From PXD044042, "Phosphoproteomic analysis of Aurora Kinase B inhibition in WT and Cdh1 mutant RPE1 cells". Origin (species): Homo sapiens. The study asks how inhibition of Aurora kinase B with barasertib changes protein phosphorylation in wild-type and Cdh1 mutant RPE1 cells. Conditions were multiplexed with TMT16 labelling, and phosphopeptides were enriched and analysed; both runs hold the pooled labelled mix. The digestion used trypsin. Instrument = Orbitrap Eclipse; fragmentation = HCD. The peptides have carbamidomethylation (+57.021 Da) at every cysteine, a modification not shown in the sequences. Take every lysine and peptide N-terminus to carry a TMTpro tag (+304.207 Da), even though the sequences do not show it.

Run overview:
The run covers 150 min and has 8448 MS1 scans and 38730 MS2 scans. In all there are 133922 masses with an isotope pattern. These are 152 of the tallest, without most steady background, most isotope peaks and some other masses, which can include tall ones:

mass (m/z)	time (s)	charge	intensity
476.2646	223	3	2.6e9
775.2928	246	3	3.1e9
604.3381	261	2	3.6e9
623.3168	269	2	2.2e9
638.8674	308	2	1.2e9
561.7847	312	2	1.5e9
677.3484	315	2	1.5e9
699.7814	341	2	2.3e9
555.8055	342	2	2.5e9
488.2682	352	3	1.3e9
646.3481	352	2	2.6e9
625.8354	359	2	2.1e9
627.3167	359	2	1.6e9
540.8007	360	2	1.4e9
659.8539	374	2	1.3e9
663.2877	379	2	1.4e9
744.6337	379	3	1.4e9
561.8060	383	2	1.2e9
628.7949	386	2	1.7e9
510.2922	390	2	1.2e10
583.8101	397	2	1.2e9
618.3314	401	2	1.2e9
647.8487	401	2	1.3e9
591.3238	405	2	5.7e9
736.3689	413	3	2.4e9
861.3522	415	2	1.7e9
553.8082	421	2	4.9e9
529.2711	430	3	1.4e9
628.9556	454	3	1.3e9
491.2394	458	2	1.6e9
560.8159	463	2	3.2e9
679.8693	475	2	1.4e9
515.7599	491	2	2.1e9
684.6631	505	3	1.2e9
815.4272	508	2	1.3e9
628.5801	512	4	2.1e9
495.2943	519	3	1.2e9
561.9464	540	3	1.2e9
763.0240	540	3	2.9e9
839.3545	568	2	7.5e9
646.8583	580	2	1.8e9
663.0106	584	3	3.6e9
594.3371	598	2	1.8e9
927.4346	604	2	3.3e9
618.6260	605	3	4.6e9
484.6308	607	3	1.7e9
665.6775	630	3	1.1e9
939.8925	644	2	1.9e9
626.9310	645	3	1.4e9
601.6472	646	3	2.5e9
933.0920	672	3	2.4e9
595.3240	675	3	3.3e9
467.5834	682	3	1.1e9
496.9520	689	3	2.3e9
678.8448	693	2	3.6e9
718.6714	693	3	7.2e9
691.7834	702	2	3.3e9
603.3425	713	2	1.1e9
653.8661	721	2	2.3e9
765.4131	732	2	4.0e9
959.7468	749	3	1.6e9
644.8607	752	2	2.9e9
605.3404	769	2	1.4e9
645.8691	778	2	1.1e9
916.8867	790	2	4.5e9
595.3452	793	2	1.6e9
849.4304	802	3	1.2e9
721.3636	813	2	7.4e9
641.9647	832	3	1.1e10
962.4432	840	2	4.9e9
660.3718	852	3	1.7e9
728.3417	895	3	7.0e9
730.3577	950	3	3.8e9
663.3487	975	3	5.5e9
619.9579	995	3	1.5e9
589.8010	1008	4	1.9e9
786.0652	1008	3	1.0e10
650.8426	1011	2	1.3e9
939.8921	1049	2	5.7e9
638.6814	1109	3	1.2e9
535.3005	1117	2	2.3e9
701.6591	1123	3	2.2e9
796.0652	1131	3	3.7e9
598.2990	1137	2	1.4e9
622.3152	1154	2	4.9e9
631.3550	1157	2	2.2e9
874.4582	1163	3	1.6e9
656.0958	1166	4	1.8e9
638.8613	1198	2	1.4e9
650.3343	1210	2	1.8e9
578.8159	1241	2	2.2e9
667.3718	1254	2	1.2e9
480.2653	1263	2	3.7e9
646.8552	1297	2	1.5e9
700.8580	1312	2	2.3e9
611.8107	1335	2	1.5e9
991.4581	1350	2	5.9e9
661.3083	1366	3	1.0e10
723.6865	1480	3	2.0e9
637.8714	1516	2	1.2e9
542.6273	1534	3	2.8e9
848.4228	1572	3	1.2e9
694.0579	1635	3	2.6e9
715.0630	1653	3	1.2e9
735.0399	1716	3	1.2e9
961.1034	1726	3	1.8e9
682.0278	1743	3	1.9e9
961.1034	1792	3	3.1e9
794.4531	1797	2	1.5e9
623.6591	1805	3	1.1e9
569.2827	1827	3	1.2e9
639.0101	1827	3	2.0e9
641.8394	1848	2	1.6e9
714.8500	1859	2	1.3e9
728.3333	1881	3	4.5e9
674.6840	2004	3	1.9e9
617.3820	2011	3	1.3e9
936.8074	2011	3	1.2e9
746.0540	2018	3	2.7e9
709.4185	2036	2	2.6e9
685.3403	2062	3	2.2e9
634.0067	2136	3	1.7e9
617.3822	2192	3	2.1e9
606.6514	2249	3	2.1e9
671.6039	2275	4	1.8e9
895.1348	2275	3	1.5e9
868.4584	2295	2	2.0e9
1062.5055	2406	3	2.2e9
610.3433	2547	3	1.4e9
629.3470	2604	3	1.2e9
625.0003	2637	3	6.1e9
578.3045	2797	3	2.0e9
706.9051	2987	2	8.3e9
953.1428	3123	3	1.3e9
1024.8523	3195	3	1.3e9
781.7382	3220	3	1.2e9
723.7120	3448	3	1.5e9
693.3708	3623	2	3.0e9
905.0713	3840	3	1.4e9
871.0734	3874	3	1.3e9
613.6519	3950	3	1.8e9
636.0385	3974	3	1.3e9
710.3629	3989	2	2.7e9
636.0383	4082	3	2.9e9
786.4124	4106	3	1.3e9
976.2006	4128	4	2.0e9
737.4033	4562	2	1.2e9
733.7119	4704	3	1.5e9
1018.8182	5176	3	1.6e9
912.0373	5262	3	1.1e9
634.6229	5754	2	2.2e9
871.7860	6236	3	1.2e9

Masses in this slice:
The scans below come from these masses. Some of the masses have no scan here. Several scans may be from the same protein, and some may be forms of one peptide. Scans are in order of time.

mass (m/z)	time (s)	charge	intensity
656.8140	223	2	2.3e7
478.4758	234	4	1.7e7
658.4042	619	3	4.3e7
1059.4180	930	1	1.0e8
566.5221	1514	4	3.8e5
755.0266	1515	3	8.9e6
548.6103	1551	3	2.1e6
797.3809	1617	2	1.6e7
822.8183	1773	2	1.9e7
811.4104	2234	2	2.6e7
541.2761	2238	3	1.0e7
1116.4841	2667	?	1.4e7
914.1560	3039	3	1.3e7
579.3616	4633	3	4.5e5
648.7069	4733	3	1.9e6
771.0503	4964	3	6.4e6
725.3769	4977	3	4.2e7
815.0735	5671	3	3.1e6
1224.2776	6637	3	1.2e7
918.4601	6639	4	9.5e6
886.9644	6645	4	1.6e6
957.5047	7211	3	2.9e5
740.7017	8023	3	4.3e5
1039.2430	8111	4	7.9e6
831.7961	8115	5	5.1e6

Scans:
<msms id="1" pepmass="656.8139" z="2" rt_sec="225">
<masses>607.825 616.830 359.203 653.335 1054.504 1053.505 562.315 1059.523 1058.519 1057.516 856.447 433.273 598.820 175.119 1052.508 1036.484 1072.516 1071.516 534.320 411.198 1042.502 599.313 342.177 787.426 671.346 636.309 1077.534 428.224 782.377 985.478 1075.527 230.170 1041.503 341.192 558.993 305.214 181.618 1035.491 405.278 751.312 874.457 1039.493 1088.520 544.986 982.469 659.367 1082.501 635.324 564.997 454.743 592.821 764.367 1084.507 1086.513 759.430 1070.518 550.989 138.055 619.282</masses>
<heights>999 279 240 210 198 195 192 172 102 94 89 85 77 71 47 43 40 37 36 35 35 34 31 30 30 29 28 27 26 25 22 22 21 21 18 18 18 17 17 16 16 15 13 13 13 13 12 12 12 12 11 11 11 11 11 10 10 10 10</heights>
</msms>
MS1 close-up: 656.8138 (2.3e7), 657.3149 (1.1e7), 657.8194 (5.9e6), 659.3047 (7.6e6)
Peak identities: 175.119 = y1 +R, 359.203 = y3 +PS, 751.312 = y6 +PQS(ph), 433.273 = b1 +Q, 562.315 = b2 +E, 659.367 = b3 +P, 787.426 = b4 +Q, 341.192 = y3-H2O, 342.177 = y3-NH3, 428.224 = y4-H3PO4, 653.335 = y6-H3PO4, 782.377 = y7-H3PO4, 856.447 = b5-H3PO4, 405.278 = a1, 534.320 = a2, 759.430 = a4, 607.825 = prec-H3PO4 2+, 305.214 = tag ion
ID: QEPQS(ph)PSR (prob. 99%)
Source protein: Splicing factor Cactin (CACTIN, Q8WUQ7)

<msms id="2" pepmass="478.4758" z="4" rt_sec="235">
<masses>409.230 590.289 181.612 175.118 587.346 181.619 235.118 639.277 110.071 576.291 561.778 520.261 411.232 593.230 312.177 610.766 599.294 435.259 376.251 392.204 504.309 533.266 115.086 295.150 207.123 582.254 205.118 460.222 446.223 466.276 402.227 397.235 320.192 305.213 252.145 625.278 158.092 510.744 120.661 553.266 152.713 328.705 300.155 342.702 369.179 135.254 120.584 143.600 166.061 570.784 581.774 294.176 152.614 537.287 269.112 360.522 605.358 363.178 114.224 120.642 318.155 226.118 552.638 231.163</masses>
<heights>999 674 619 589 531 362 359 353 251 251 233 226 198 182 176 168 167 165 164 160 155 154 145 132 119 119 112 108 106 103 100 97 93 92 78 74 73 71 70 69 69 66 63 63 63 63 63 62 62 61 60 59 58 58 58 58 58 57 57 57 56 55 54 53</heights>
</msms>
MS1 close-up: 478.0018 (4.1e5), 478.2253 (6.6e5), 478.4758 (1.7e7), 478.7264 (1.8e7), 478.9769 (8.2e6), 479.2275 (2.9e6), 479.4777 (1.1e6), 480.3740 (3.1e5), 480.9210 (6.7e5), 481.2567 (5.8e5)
Peak identities: 175.118 = y1 +R, 312.177 = y2 +H, 409.230 = y3 +P, 205.118 = y3 2+, 537.287 = y4 +Q, 376.251 = b1 +A, 504.309 = b2 +Q, 460.222 = b5 2+ +T(ph)PH, 582.254 = b7 2+ +ED, 610.766 = b8 2+ +G, 639.277 = b9 2+ +G, 158.092 = y1-NH3, 295.150 = y2-NH3, 392.204 = y3-NH3, 520.261 = y4-NH3, 587.346 = b3-H3PO4, 411.232 = b5-H3PO4 2+, 533.266 = b7-H3PO4 2+, 561.778 = b8-H3PO4 2+, 590.289 = b9-H3PO4 2+, 207.123 = int PH-CO, 226.118 = int PQ, 235.118 = int PH, 363.178 = int QPH, 593.230 = int PHEDGG, 110.071 = H immonium, 305.213 = tag ion
ID: AQT(ph)PHEDGGPQPHR (prob. 99%)
Source protein: E3 ubiquitin-protein ligase TRIM56 (TRIM56, Q9BRZ2)

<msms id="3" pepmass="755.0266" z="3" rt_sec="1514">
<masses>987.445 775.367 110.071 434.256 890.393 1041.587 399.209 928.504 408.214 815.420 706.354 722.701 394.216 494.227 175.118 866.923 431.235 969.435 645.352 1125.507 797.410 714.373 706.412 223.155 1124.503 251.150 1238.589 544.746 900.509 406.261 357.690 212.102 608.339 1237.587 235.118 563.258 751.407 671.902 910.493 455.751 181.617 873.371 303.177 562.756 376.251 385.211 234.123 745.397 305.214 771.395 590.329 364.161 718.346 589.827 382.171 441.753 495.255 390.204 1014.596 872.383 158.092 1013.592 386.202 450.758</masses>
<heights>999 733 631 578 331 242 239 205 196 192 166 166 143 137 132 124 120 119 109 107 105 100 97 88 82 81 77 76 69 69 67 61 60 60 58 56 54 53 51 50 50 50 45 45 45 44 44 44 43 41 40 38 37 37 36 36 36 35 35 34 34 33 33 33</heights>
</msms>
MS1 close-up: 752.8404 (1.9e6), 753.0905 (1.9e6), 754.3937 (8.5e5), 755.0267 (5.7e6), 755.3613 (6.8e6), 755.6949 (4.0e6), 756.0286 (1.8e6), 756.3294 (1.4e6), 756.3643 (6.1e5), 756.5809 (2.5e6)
Peak identities: 175.118 = y1 +R, 303.177 = y3 +GA, 431.235 = y4 +Q, 718.346 = y7 +GTE, 775.367 = y8 +G, 434.256 = b1 +E, 645.352 = b3 +PN, 158.092 = y1-NH3, 872.383 = y9-NH3, 969.435 = y10-NH3, 714.373 = b4-H3PO4, 815.420 = b5-H3PO4, 928.504 = b6-H3PO4, 1041.587 = b7-H3PO4, 589.827 = b8-H3PO4 2+, 406.261 = a1, 212.102 = int PN, 223.155 = int LH-CO, 235.118 = int HP, 251.150 = int LH, 110.071 = H immonium, 305.214 = tag ion, 590.329 = b8-H3PO4 2+ M+1
ID: EPNS(ph)TILHPNGGTEQGAR with an M+1 precursor (prob. 90%)
Source protein: Plasma membrane ascorbate-dependent reductase CYBRD1 (CYBRD1, Q53TN4)

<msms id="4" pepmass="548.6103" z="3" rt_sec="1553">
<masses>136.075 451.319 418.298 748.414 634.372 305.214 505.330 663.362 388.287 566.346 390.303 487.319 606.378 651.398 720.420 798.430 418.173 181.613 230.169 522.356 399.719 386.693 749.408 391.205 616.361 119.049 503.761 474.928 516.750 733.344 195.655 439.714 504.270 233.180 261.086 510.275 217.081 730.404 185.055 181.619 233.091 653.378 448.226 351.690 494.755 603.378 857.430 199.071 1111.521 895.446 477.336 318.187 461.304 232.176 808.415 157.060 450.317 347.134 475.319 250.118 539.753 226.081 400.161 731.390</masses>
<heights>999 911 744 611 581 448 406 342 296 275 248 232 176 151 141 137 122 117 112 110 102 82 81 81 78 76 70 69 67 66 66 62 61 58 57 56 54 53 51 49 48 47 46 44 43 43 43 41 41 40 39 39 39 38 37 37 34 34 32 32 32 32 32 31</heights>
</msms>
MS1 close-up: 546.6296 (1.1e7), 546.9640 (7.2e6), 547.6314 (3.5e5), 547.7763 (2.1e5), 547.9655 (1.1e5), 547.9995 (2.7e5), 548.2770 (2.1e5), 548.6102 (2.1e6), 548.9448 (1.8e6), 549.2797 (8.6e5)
Peak identities: 451.319 = y1 +K, 566.346 = y2 +D, 733.344 = y3 +S(ph), 418.298 = b1 +I, 505.330 = b2 +S, 634.372 = b3 +E, 748.414 = b4 +N, 318.187 = y3-H3PO4 2+, 798.430 = y4-H3PO4, 399.719 = y4-H3PO4 2+, 487.319 = b2-H2O, 616.361 = b3-H2O, 730.404 = b4-H2O, 731.390 = b4-NH3, 390.303 = a1, 477.336 = a2, 606.378 = a3, 720.420 = a4, 199.071 = int SE-H2O, 217.081 = int SE, 136.075 = Y immonium, 305.214 = tag ion
ID: ISENYS(ph)DK (prob. 99%)
Source protein: Electrogenic sodium bicarbonate cotransporter 1 (SLC4A4, Q9Y6R1)

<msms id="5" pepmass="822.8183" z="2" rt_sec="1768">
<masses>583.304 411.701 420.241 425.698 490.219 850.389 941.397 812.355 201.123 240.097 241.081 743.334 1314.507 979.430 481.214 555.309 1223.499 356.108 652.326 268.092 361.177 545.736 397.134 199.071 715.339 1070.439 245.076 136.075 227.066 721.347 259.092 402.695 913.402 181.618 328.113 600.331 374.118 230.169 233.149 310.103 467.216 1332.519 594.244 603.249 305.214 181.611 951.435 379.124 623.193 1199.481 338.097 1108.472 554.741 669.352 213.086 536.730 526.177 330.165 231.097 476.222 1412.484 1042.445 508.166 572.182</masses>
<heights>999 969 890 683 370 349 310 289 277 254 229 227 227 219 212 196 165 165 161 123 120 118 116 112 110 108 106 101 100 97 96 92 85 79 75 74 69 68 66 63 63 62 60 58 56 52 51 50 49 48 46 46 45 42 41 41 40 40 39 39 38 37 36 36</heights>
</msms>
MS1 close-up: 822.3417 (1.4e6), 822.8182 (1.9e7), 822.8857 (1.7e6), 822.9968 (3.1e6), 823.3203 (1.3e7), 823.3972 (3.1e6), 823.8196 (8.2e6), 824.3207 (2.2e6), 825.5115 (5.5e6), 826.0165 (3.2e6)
Peak identities: 233.149 = y2 +IT, 420.241 = b1 +D, 583.304 = b2 +Y, 743.334 = b3 +C, 1412.484 = b8, 330.165 = y3-H2O, 812.355 = b4-H3PO4, 941.397 = b5-H3PO4, 1070.439 = b6-H3PO4, 1199.481 = b7-H3PO4, 1314.507 = b8-H3PO4, 555.309 = a2, 715.339 = a3, 356.108 = int EED-H2O, 374.118 = int EED, 136.075 = Y immonium, 305.214 = tag ion
ID: DYCS(ph)EEEDIT (prob. 99%)
Source protein: Uncharacterized protein C1orf21 (C1orf21, Q9H246)

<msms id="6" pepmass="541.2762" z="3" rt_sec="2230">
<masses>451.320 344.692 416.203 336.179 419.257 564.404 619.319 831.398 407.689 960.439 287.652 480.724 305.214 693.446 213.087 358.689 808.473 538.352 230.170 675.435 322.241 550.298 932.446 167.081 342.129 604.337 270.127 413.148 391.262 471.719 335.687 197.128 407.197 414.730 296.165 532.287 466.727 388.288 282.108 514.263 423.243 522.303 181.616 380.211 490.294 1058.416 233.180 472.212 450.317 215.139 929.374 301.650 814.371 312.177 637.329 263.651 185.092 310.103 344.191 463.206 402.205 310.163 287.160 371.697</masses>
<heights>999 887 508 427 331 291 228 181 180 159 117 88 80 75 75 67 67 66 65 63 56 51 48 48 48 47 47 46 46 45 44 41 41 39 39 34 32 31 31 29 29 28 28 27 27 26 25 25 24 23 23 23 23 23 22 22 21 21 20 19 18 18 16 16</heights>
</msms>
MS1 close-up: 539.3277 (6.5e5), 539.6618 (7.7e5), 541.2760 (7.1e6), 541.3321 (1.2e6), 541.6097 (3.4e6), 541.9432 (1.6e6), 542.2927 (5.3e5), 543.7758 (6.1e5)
Peak identities: 451.320 = y1 +K, 564.404 = y2 +I, 693.446 = y3 +E, 808.473 = y4 +D, 419.257 = b1 +N, 550.298 = b2 +M, 929.374 = b5 +S(ph)PD, 1058.416 = b6 +E, 675.435 = y3-H2O, 532.287 = b2-H2O, 619.319 = b3-H3PO4, 831.398 = b5-H3PO4, 960.439 = b6-H3PO4, 391.262 = a1, 522.303 = a2, 185.092 = int PD-CO, 213.087 = int PD, 342.129 = int PDE, 305.214 = tag ion
ID: NMS(ph)PDEIK (prob. 99%)
Source protein: SAP30-binding protein (SAP30BP, Q9UHR5)

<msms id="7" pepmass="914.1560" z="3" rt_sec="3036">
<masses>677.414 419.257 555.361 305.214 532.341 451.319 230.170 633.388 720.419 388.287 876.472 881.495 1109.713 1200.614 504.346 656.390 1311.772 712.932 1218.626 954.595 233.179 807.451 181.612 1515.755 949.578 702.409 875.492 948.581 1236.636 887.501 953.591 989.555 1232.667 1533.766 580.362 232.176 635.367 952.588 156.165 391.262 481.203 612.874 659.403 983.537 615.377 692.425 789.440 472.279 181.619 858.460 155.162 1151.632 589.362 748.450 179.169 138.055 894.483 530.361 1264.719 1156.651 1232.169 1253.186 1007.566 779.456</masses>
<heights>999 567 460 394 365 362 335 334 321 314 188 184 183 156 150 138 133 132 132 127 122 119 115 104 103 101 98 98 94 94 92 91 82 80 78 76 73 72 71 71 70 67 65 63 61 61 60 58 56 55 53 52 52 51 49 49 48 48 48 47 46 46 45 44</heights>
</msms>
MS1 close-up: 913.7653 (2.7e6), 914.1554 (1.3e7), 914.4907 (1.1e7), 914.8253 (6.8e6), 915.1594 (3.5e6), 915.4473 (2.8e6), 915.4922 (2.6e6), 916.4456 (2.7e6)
Peak identities: 451.319 = y1 +K, 580.362 = y2 +E, 677.414 = y3 +P, 1109.713 = y4 +K, 555.361 = y4 2+, 612.874 = y5 2+ +D, 1311.772 = y6 +S, 656.390 = y6 2+, 712.932 = y7 2+ +I, 419.257 = b1 +N, 532.341 = b2 +L, 633.388 = b3 +T, 720.419 = b4 +S, 807.451 = b5 +S, 659.403 = y3-H2O, 875.492 = y10-NH3 2+, 615.377 = b3-H2O, 702.409 = b4-H2O, 789.440 = b5-H2O, 876.472 = b6-H3PO4, 989.555 = b7-H3PO4, 1218.626 = b9-H3PO4, 1533.766 = b12-H3PO4, 983.537 = b13-H3PO4 2+, 391.262 = a1, 504.346 = a2, 692.425 = a4, 779.456 = a5, 881.495 = prec-H3PO4 3+, 530.361 = int KP, 635.367 = int SDK, 748.450 = int ISDK, 305.214 = tag ion
ID: NLTSSS(ph)LNDISDKPEK (prob. 90%) or NLTSS(ph)SLNDISDKPEK (prob. 5%)
The fragments leave the site open.
Source protein: Electrogenic sodium bicarbonate cotransporter 1 (SLC4A4, Q9Y6R1)

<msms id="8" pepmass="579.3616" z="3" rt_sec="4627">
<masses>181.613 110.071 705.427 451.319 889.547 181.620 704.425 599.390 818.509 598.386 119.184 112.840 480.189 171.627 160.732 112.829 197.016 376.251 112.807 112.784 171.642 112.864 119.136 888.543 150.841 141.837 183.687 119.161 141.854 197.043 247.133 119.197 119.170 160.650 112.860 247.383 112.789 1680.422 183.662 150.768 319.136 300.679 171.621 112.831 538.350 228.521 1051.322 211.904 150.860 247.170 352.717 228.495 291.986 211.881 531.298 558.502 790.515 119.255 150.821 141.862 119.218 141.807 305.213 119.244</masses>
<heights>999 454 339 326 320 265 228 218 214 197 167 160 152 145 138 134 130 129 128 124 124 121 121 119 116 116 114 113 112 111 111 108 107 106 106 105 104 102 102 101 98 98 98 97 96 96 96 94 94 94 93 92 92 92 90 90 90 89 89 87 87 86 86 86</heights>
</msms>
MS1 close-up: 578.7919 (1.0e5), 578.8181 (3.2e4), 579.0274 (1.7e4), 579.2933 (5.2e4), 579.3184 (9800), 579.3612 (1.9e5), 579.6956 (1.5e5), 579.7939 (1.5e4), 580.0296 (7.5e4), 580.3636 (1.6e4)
Peak identities: 451.319 = y1 +K, 598.386 = y2 +F, 376.251 = b1 +A, 704.425 = b5, 888.543 = b7 +IA, 110.071 = H immonium, 305.213 = tag ion
ID: ALTGGIAHLFK (prob. 85%)
Source protein: Dihydrolipoyl dehydrogenase, mitochondrial (DLD, P09622)

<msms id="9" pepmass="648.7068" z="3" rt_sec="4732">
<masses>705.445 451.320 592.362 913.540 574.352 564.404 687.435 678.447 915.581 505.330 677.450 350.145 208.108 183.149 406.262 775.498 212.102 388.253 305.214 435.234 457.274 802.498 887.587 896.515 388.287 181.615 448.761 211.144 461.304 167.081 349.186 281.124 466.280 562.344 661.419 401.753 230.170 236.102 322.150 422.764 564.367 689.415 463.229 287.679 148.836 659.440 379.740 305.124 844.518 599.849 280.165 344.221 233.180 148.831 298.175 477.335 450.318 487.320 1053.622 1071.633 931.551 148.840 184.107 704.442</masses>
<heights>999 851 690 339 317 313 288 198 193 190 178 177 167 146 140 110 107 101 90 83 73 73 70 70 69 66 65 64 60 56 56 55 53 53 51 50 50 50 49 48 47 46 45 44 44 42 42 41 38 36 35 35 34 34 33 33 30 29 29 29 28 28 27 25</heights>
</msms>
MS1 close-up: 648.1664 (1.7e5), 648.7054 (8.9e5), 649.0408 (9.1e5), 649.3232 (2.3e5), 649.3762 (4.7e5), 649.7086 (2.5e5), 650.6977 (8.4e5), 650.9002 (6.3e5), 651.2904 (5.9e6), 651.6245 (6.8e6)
Peak identities: 451.320 = y1 +K, 564.404 = y2 +I, 678.447 = y3 +N, 775.498 = y4 +P, 388.253 = y4 2+, 406.262 = b1 +T, 505.330 = b2 +V, 592.362 = b3 +S, 705.445 = b4 +L, 802.498 = b5 +P, 915.581 = b6 +L, 661.419 = y3-NH3, 379.740 = y4-NH3 2+, 844.518 = y5-H3PO4, 422.764 = y5-H3PO4 2+, 931.551 = y6-H3PO4, 466.280 = y6-H3PO4 2+, 487.320 = b2-H2O, 574.352 = b3-H2O, 687.435 = b4-H2O, 1071.633 = b8-H3PO4, 477.335 = a2, 564.367 = a3, 677.450 = a4, 887.587 = a6, 183.149 = int LP-CO, 184.107 = int PN-CO, 211.144 = int LP, 212.102 = int PN, 280.165 = int SLP-H2O, 298.175 = int SLP, 305.214 = tag ion
ID: TVSLPLSS(ph)PNIK (prob. 95%)
Source protein: Ankyrin repeat and KH domain-containing protein 1 (ANKHD1, Q8IWZ3)

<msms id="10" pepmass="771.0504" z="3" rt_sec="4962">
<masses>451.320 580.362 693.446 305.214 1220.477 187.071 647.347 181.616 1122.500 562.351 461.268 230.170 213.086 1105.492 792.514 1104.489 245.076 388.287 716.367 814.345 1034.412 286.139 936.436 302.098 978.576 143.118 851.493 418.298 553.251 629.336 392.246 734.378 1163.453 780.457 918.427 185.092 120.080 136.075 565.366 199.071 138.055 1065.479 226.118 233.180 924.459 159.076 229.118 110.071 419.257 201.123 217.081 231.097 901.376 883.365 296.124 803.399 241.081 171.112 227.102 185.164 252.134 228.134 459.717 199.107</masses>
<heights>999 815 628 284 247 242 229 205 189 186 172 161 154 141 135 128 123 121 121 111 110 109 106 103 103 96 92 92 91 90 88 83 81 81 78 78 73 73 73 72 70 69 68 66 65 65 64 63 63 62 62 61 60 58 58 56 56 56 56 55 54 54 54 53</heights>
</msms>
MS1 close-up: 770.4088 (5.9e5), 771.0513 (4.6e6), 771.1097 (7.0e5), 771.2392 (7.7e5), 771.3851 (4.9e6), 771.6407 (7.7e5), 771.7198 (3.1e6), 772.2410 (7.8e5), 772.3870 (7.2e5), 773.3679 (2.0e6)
Peak identities: 451.320 = y1 +K, 580.362 = y2 +E, 693.446 = y3 +L, 792.514 = y4 +V, 978.576 = y6 +GE, 392.246 = b1 +S, 1034.412 = b6, 1163.453 = b7 +E, 1220.477 = b8 +G, 562.351 = y2-H2O, 461.268 = b2-H3PO4, 647.347 = b3-H3PO4, 734.378 = b4-H3PO4, 814.345 = b4-H2O, 901.376 = b5-H2O, 936.436 = b6-H3PO4, 1065.479 = b7-H3PO4, 1122.500 = b8-H3PO4, 143.118 = int GI-CO, 159.076 = int EG-CO, 171.112 = int GI, 187.071 = int EG, 201.123 = int EV-CO, 217.081 = int DE-CO, 228.134 = int GIG, 229.118 = int EV, 245.076 = int DE, 286.139 = int GEV, 302.098 = int DEG, 305.214 = tag ion
ID: SS(ph)WSSDEGIGEVLEK (prob. 95%)
Source protein: Transmembrane protein 94 (TMEM94, Q12767)

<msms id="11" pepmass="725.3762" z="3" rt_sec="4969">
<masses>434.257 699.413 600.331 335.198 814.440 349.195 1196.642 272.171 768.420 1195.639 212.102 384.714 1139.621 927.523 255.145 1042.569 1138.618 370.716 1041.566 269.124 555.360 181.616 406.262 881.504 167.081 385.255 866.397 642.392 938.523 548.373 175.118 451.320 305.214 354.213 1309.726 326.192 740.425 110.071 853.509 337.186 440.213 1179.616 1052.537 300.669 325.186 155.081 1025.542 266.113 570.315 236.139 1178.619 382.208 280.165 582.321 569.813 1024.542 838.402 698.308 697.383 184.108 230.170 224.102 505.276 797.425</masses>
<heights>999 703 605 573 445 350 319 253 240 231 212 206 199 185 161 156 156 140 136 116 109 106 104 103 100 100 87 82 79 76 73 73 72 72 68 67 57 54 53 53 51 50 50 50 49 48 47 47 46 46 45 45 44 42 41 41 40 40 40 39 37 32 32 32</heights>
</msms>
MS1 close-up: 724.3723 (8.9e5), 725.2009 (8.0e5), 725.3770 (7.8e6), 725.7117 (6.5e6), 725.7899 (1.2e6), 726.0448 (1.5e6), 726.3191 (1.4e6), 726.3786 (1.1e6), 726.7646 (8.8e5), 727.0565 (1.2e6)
Peak identities: 175.118 = y1 +R, 272.171 = y2 +P, 385.255 = y3 +L, 555.360 = y5 +GL, 642.392 = y6 +S, 699.413 = y7 +G, 814.440 = y8 +D, 927.523 = y9 +L, 1041.566 = y10 +N, 1138.618 = y11 +P, 569.813 = y11 2+, 1195.639 = y12 +G, 434.257 = b1 +E, 698.308 = b3 +PS(ph), 866.397 = b5 +PA, 255.145 = y2-NH3, 1024.542 = y10-NH3, 1178.619 = y12-NH3, 600.331 = b3-H3PO4, 697.383 = b4-H3PO4, 768.420 = b5-H3PO4, 881.504 = b6-H3PO4, 938.523 = b7-H3PO4, 406.262 = a1, 838.402 = a5, 155.081 = int GP, 184.108 = int PN-CO, 212.102 = int PN, 269.124 = int GPN, 325.186 = int PNL, 382.208 = int LGPN, 440.213 = int PNLD, 305.214 = tag ion, 570.315 = y11 2+ M+1, 1025.542 = y10-NH3 M+1, 1042.569 = y10 M+1, 1139.621 = y11 M+1, 1179.616 = y12-NH3 M+1, 1196.642 = y12 M+1
ID: EPS(ph)PALGPNLDGSGLLPR (prob. 99%)
Source protein: E3 ubiquitin-protein ligase TRIM56 (TRIM56, Q9BRZ2)

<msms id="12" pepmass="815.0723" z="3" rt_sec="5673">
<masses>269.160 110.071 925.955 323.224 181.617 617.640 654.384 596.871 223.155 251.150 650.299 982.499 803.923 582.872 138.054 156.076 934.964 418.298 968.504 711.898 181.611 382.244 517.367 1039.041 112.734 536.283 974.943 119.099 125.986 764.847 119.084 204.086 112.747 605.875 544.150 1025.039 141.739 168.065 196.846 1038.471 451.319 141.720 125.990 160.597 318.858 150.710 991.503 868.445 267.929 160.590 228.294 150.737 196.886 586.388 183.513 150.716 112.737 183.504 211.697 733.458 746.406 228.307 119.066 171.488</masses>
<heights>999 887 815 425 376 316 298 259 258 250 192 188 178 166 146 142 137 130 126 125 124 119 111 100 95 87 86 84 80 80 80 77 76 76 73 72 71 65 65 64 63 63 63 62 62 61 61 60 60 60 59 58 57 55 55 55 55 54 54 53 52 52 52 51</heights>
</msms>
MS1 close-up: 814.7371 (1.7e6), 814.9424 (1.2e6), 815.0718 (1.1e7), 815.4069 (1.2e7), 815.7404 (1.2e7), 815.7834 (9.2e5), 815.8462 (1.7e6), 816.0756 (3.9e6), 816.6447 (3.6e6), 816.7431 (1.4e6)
Peak identities: nothing assigned
ID: no reliable match

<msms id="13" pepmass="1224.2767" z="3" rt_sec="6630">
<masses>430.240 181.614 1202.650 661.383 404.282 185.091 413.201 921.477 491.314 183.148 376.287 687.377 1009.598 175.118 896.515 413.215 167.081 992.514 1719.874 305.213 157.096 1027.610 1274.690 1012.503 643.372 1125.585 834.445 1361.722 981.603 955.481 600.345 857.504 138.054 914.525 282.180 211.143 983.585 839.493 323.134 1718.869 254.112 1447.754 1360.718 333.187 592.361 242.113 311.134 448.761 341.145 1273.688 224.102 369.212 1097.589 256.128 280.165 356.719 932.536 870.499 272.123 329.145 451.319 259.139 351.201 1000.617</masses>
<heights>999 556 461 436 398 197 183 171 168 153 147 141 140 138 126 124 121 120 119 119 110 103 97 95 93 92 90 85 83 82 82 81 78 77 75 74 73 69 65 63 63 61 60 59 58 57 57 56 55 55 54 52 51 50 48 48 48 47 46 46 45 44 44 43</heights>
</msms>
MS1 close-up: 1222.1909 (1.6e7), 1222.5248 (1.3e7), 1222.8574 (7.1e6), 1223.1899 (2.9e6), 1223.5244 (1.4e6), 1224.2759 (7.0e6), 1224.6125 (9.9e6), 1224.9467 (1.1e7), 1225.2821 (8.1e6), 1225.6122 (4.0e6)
Peak identities: 175.118 = y1 +R, 333.187 = y3 +GT, 430.240 = y4 +P, 600.345 = y6 +GI, 687.377 = y7 +S, 834.445 = y8 +F, 921.477 = y9 +S, 992.514 = y10 +A, 1202.650 = y12 +PL, 1273.688 = y13 +A, 1360.718 = y14 +S, 1447.754 = y15 +S, 1718.869 = y18 +PSS, 404.282 = b1 +V, 491.314 = b2 +S, 592.361 = b3 +T, 955.481 = b6 +S(ph)PV, 1012.503 = b7 +G, 1125.585 = b8 +L, 259.139 = y2-NH3, 413.215 = y4-NH3, 661.383 = b4-H3PO4, 857.504 = b6-H3PO4, 914.525 = b7-H3PO4, 1027.610 = b8-H3PO4, 376.287 = a1, 1097.589 = a8, 157.096 = int VG, 167.081 = int PS-H2O, 183.148 = int LP-CO, 185.091 = int PS, 211.143 = int LP, 224.102 = int PSG-H2O, 242.113 = int PSG, 254.112 = int SSP-H2O, 256.128 = int SAP, 272.123 = int SSP, 282.180 = int APL, 329.145 = int PSGS, 369.212 = int SAPL, 413.201 = int PSID, 305.213 = tag ion, 1361.722 = y14 M+1, 1719.874 = y18 M+1
ID: VSTS(ph)PVGLPSIDPSGSSPSSSSAPLASFSGIPGTR (prob. 98%)
Source protein: Ankyrin repeat and KH domain-containing protein 1 (ANKHD1, Q8IWZ3)

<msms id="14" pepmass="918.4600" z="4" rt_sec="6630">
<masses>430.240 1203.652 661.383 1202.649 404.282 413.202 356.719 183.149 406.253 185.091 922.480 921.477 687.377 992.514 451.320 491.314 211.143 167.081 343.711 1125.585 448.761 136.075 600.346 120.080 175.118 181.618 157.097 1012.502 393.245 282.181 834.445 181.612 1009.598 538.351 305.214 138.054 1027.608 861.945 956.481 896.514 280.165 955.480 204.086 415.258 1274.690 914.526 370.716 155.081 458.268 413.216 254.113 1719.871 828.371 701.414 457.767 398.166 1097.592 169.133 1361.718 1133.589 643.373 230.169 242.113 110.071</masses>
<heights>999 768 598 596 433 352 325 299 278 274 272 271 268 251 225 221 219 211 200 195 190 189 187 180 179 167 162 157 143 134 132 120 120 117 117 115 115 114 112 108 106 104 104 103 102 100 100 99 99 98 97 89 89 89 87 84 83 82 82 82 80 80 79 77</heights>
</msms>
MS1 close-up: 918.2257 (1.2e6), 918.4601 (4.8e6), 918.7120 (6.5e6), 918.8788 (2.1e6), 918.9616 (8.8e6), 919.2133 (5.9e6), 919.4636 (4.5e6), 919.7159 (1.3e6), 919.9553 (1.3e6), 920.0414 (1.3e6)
Same neutral mass as scan 13, at another charge and at about the same time. Recurring here: scan 13's y1, y4, y6, y7, y8, y9, y10 and y12.
Peak identities: 175.118 = y1 +R, 430.240 = y4 +PGT, 600.346 = y6 +GI, 687.377 = y7 +S, 834.445 = y8 +F, 921.477 = y9 +S, 992.514 = y10 +A, 1202.649 = y12 +PL, 404.282 = b1 +V, 491.314 = b2 +S, 955.480 = b6, 1012.502 = b7 +G, 1125.585 = b8 +L, 413.216 = y4-NH3, 661.383 = b4-H3PO4, 914.526 = b7-H3PO4, 1027.608 = b8-H3PO4, 1097.592 = a8, 155.081 = int PG, 157.097 = int VG, 167.081 = int PS-H2O, 183.149 = int LP-CO, 185.091 = int PS, 211.143 = int LP, 242.113 = int PSG, 282.181 = int APL, 413.202 = int PSID, 120.080 = F immonium, 305.214 = tag ion, 922.480 = y9 M+1, 956.481 = b6 M+1, 1203.652 = y12 M+1
ID: VSTS(ph)PVGLPSIDPSGSSPSSSSAPLASFSGIPGTR (prob. 75%) or VST(ph)SPVGLPSIDPSGSSPSSSSAPLASFSGIPGTR (prob. 15%)
The fragments leave the site open.
Source protein: Ankyrin repeat and KH domain-containing protein 1 (ANKHD1, Q8IWZ3)

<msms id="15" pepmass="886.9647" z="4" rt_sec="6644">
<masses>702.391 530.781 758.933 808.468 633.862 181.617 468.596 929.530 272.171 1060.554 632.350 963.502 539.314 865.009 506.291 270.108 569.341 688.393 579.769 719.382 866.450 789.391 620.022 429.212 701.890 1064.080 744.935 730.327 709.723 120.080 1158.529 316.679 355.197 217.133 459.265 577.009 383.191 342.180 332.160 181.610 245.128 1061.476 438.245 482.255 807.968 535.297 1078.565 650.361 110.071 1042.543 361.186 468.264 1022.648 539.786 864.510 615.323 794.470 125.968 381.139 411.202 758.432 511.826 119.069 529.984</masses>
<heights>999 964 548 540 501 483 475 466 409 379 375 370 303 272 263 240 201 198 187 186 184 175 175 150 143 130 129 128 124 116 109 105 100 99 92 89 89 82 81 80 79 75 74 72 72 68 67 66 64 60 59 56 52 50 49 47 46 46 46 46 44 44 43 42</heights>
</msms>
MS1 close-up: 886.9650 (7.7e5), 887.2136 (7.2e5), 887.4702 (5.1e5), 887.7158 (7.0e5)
Peak identities: 272.171 = y2 +PR, 730.327 = y6, 1061.476 = y9 +PFS, 1158.529 = y10 +P, 579.769 = y10 2+, 1022.648 = b4, 511.826 = b4 2+, 569.341 = b5 2+ +D, 633.862 = b6 2+ +E, 702.391 = b7 2+ +H, 468.596 = b7 3+, 758.933 = b8 2+ +I, 506.291 = b8 3+, 808.468 = b9 2+ +V, 539.314 = b9 3+, 865.009 = b10 2+ +L, 577.009 = b10 3+, 929.530 = b11 2+ +E, 620.022 = b11 3+, 1064.080 = b14 2+ +PGD, 709.723 = b14 3+, 438.245 = y4-H3PO4, 535.297 = y5-H3PO4, 632.350 = y6-H3PO4, 316.679 = y6-H3PO4 2+, 719.382 = y7-H3PO4, 866.450 = y8-H3PO4, 963.502 = y9-H3PO4, 482.255 = y9-H3PO4 2+, 1060.554 = y10-H3PO4, 530.781 = y10-H3PO4 2+, 217.133 = int FP-CO, 245.128 = int FP, 270.108 = int PGD, 332.160 = int PFS, 342.180 = int FPP, 383.191 = int PGDL, 429.212 = int PPFS, 110.071 = H immonium, 120.080 = F immonium
ID: GIKDDEHIVLEPGDLFPPFSPPPS(ph)PR (prob. 99%)
Source protein: Transmembrane protein 94 (TMEM94, Q12767)

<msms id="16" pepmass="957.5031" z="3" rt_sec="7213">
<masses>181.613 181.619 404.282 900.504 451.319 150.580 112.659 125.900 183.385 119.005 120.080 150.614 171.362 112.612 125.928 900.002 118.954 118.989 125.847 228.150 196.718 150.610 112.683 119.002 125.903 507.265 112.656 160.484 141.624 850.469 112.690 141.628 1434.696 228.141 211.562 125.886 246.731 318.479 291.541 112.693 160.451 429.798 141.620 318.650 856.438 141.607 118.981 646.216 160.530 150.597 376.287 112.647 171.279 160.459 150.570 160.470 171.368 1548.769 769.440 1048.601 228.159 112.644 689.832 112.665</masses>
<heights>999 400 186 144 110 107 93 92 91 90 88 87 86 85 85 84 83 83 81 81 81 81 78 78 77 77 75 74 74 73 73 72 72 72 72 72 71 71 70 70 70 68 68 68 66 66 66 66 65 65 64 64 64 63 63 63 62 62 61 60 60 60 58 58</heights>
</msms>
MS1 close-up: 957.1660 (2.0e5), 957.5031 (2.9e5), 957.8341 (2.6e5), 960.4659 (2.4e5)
Peak identities: nothing assigned
ID: unknown

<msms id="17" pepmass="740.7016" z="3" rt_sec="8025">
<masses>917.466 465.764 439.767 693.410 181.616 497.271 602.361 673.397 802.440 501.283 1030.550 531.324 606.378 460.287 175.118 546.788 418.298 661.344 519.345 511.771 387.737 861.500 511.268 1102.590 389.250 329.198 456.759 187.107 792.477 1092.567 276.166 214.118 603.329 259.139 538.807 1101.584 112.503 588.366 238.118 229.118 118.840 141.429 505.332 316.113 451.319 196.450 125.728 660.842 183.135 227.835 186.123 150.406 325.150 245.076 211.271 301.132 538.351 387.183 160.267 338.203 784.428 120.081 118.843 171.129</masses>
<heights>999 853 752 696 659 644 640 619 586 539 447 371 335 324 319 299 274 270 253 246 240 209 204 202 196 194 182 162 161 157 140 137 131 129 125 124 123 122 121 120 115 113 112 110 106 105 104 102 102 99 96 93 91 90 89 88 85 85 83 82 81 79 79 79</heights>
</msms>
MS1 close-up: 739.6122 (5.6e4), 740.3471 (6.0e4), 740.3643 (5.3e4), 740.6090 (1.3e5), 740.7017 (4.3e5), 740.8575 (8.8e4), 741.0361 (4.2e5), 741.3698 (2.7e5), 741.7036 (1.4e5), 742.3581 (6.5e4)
Peak identities: 175.118 = y1 +R, 276.166 = y2 +T, 389.250 = y3 +L, 460.287 = y4 +A, 531.324 = y5 +A, 602.361 = y6 +A, 673.397 = y7 +A, 802.440 = y8 +E, 917.466 = y9 +D, 1030.550 = y10 +L, 1101.584 = y11 +A, 418.298 = b1 +L, 519.345 = b2 +T, 606.378 = b3 +S, 693.410 = b4 +S, 792.477 = b5 +V, 259.139 = y2-NH3, 186.123 = y3-H2O 2+, 784.428 = y8-H2O, 588.366 = b3-H2O, 861.500 = b6-H3PO4, 1092.567 = b8-H3PO4, 187.107 = int SV, 214.118 = int AAA, 229.118 = int LD, 245.076 = int DE, 316.113 = int DEA
ID: LTSSVS(ph)CALDEAAAALTR (prob. 95%)
Source protein: Ankyrin repeat and KH domain-containing protein 1 (ANKHD1, Q8IWZ3) (or a close relative)

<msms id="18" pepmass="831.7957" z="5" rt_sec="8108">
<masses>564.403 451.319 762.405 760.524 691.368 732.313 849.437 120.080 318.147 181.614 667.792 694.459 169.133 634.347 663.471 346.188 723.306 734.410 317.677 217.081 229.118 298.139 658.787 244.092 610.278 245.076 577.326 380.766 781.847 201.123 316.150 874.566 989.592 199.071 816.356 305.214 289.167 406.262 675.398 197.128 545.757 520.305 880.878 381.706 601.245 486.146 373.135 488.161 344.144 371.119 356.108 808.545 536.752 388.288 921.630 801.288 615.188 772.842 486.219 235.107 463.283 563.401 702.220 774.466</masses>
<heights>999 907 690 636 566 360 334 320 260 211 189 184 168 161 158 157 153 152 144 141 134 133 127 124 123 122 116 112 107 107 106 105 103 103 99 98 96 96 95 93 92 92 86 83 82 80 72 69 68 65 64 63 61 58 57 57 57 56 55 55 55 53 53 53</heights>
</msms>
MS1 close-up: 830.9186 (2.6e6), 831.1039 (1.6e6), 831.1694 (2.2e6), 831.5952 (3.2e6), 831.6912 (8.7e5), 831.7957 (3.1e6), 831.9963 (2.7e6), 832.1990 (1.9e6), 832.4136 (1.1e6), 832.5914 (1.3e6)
Peak identities: 451.319 = y1 +K, 564.403 = y2 +L, 663.471 = y3 +V, 760.524 = y4 +P, 380.766 = y4 2+, 874.566 = y5 +N, 989.592 = y6 +D, 406.262 = b1 +T, 463.283 = b2 +G, 520.305 = b3 +G, 577.326 = b4 +G, 634.347 = b5 +G, 691.368 = b6 +G, 762.405 = b7 +A, 849.437 = b8 +S, 734.410 = a7, 169.133 = int PV-CO, 197.128 = int PV, 199.071 = int SE-H2O, 201.123 = int EV-CO, 217.081 = int SE, 229.118 = int EV, 235.107 = int SF, 244.092 = int DQ, 245.076 = int DE, 298.139 = int EVS-H2O, 316.150 = int EVS, 344.144 = int DEV, 373.135 = int DQE, 486.219 = int LDQE, 488.161 = int DQED, 120.080 = F immonium, 305.214 = tag ion
ID: TGGGGGASGS(ph)DEDEVSEVESFILDQEDLDNPVLK with an M+1 precursor (prob. 85%)
Source protein: Ankyrin repeat and KH domain-containing protein 1 (ANKHD1, Q8IWZ3)

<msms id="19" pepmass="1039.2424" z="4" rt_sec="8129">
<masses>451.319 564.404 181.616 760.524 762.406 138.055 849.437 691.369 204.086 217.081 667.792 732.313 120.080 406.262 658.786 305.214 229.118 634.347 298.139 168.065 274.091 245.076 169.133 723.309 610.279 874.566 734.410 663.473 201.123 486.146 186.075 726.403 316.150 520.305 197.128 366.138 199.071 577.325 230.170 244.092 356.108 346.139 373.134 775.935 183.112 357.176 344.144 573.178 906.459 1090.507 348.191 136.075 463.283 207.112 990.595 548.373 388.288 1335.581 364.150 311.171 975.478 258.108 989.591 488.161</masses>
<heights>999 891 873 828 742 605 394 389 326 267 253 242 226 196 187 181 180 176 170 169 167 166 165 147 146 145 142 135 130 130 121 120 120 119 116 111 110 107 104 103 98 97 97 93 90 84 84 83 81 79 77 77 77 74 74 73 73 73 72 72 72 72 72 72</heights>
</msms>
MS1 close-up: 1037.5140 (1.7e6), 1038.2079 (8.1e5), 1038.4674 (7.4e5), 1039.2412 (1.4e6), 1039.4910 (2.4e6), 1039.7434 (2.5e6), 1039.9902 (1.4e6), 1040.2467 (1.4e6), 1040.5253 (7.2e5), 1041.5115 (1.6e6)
Peak identities: 451.319 = y1 +K, 564.404 = y2 +L, 663.473 = y3 +V, 760.524 = y4 +P, 874.566 = y5 +N, 989.591 = y6 +D, 406.262 = b1 +T, 463.283 = b2 +G, 520.305 = b3 +G, 577.325 = b4 +G, 634.347 = b5 +G, 691.369 = b6 +G, 762.406 = b7 +A, 849.437 = b8 +S, 906.459 = b9 +G, 975.478 = b10-H3PO4, 1090.507 = b11-H3PO4, 734.410 = a7, 169.133 = int PV-CO, 197.128 = int PV, 199.071 = int SE-H2O, 201.123 = int EV-CO, 217.081 = int SE, 229.118 = int EV, 244.092 = int DQ, 245.076 = int DE, 258.108 = int QE, 298.139 = int EVS-H2O, 311.171 = int NPV, 316.150 = int EVS, 344.144 = int DEV, 346.139 = int ESF-H2O, 348.191 = int SFI, 357.176 = int LDQ, 364.150 = int ESF, 373.134 = int DQE, 488.161 = int DQED, 120.080 = F immonium, 305.214 = tag ion, 990.595 = y6 M+1
ID: TGGGGGASGS(ph)DEDEVSEVESFILDQEDLDNPVLK (prob. 98%)
Source protein: Ankyrin repeat and KH domain-containing protein 1 (ANKHD1, Q8IWZ3)

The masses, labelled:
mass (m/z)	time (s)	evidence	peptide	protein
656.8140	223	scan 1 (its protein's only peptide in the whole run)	QEPQS(ph)PSR	CACTIN (rests on one peptide)
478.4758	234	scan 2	AQT(ph)PHEDGGPQPHR	TRIM56
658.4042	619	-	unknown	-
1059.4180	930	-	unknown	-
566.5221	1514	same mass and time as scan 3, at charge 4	EPNS(ph)TILHPNGGTEQGAR with an M+1 precursor	CYBRD1
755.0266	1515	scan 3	EPNS(ph)TILHPNGGTEQGAR with an M+1 precursor	CYBRD1
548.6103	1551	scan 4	ISENYS(ph)DK	SLC4A4
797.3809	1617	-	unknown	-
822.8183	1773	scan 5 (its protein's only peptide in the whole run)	DYCS(ph)EEEDIT	C1orf21 (rests on one peptide)
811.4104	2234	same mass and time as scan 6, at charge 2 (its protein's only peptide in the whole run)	NMS(ph)PDEIK	SAP30BP (rests on one peptide)
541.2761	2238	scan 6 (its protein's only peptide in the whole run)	NMS(ph)PDEIK	SAP30BP (rests on one peptide)
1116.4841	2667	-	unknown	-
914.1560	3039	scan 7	NLTSSS(ph)LNDISDKPEK (site uncertain)	SLC4A4
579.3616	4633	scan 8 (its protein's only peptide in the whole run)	ALTGGIAHLFK	DLD (rests on one peptide)
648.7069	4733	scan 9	TVSLPLSS(ph)PNIK	ANKHD1
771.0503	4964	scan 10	SS(ph)WSSDEGIGEVLEK	TMEM94
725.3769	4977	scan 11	EPS(ph)PALGPNLDGSGLLPR	TRIM56
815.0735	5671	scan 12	unknown	-
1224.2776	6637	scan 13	VSTS(ph)PVGLPSIDPSGSSPSSSSAPLASFSGIPGTR	ANKHD1
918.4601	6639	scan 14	VSTS(ph)PVGLPSIDPSGSSPSSSSAPLASFSGIPGTR (site uncertain)	ANKHD1
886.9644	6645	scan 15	GIKDDEHIVLEPGDLFPPFSPPPS(ph)PR	TMEM94
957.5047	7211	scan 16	unknown	-
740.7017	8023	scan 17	LTSSVS(ph)CALDEAAAALTR	ANKHD1 (or a close relative)
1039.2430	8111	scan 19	TGGGGGASGS(ph)DEDEVSEVESFILDQEDLDNPVLK	ANKHD1
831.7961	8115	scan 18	TGGGGGASGS(ph)DEDEVSEVESFILDQEDLDNPVLK with an M+1 precursor	ANKHD1

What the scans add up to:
- Scans 2 and 11: 2 peptides of E3 ubiquitin-protein ligase TRIM56 (TRIM56, Q9BRZ2). These scans cover residues 440-453 and 473-490 of its 755 residues.
- Scans 4 and 7: 2 peptides of Electrogenic sodium bicarbonate cotransporter 1 (SLC4A4, Q9Y6R1). These scans cover residues 60-67 and 252-267 of its 1079 residues.
- Scans 9, 13, 14, 17, 18 and 19: 4 peptides of Ankyrin repeat and KH domain-containing protein 1 (ANKHD1, Q8IWZ3). These scans cover residues 86-119, 175-192, 1663-1674 and 2278-2312 of its 2542 residues. 1 of the peptides could also come from a close relative.
- Scans 10 and 15: 2 peptides of Transmembrane protein 94 (TMEM94, Q12767). These scans cover residues 202-227 and 797-811 of its 1356 residues.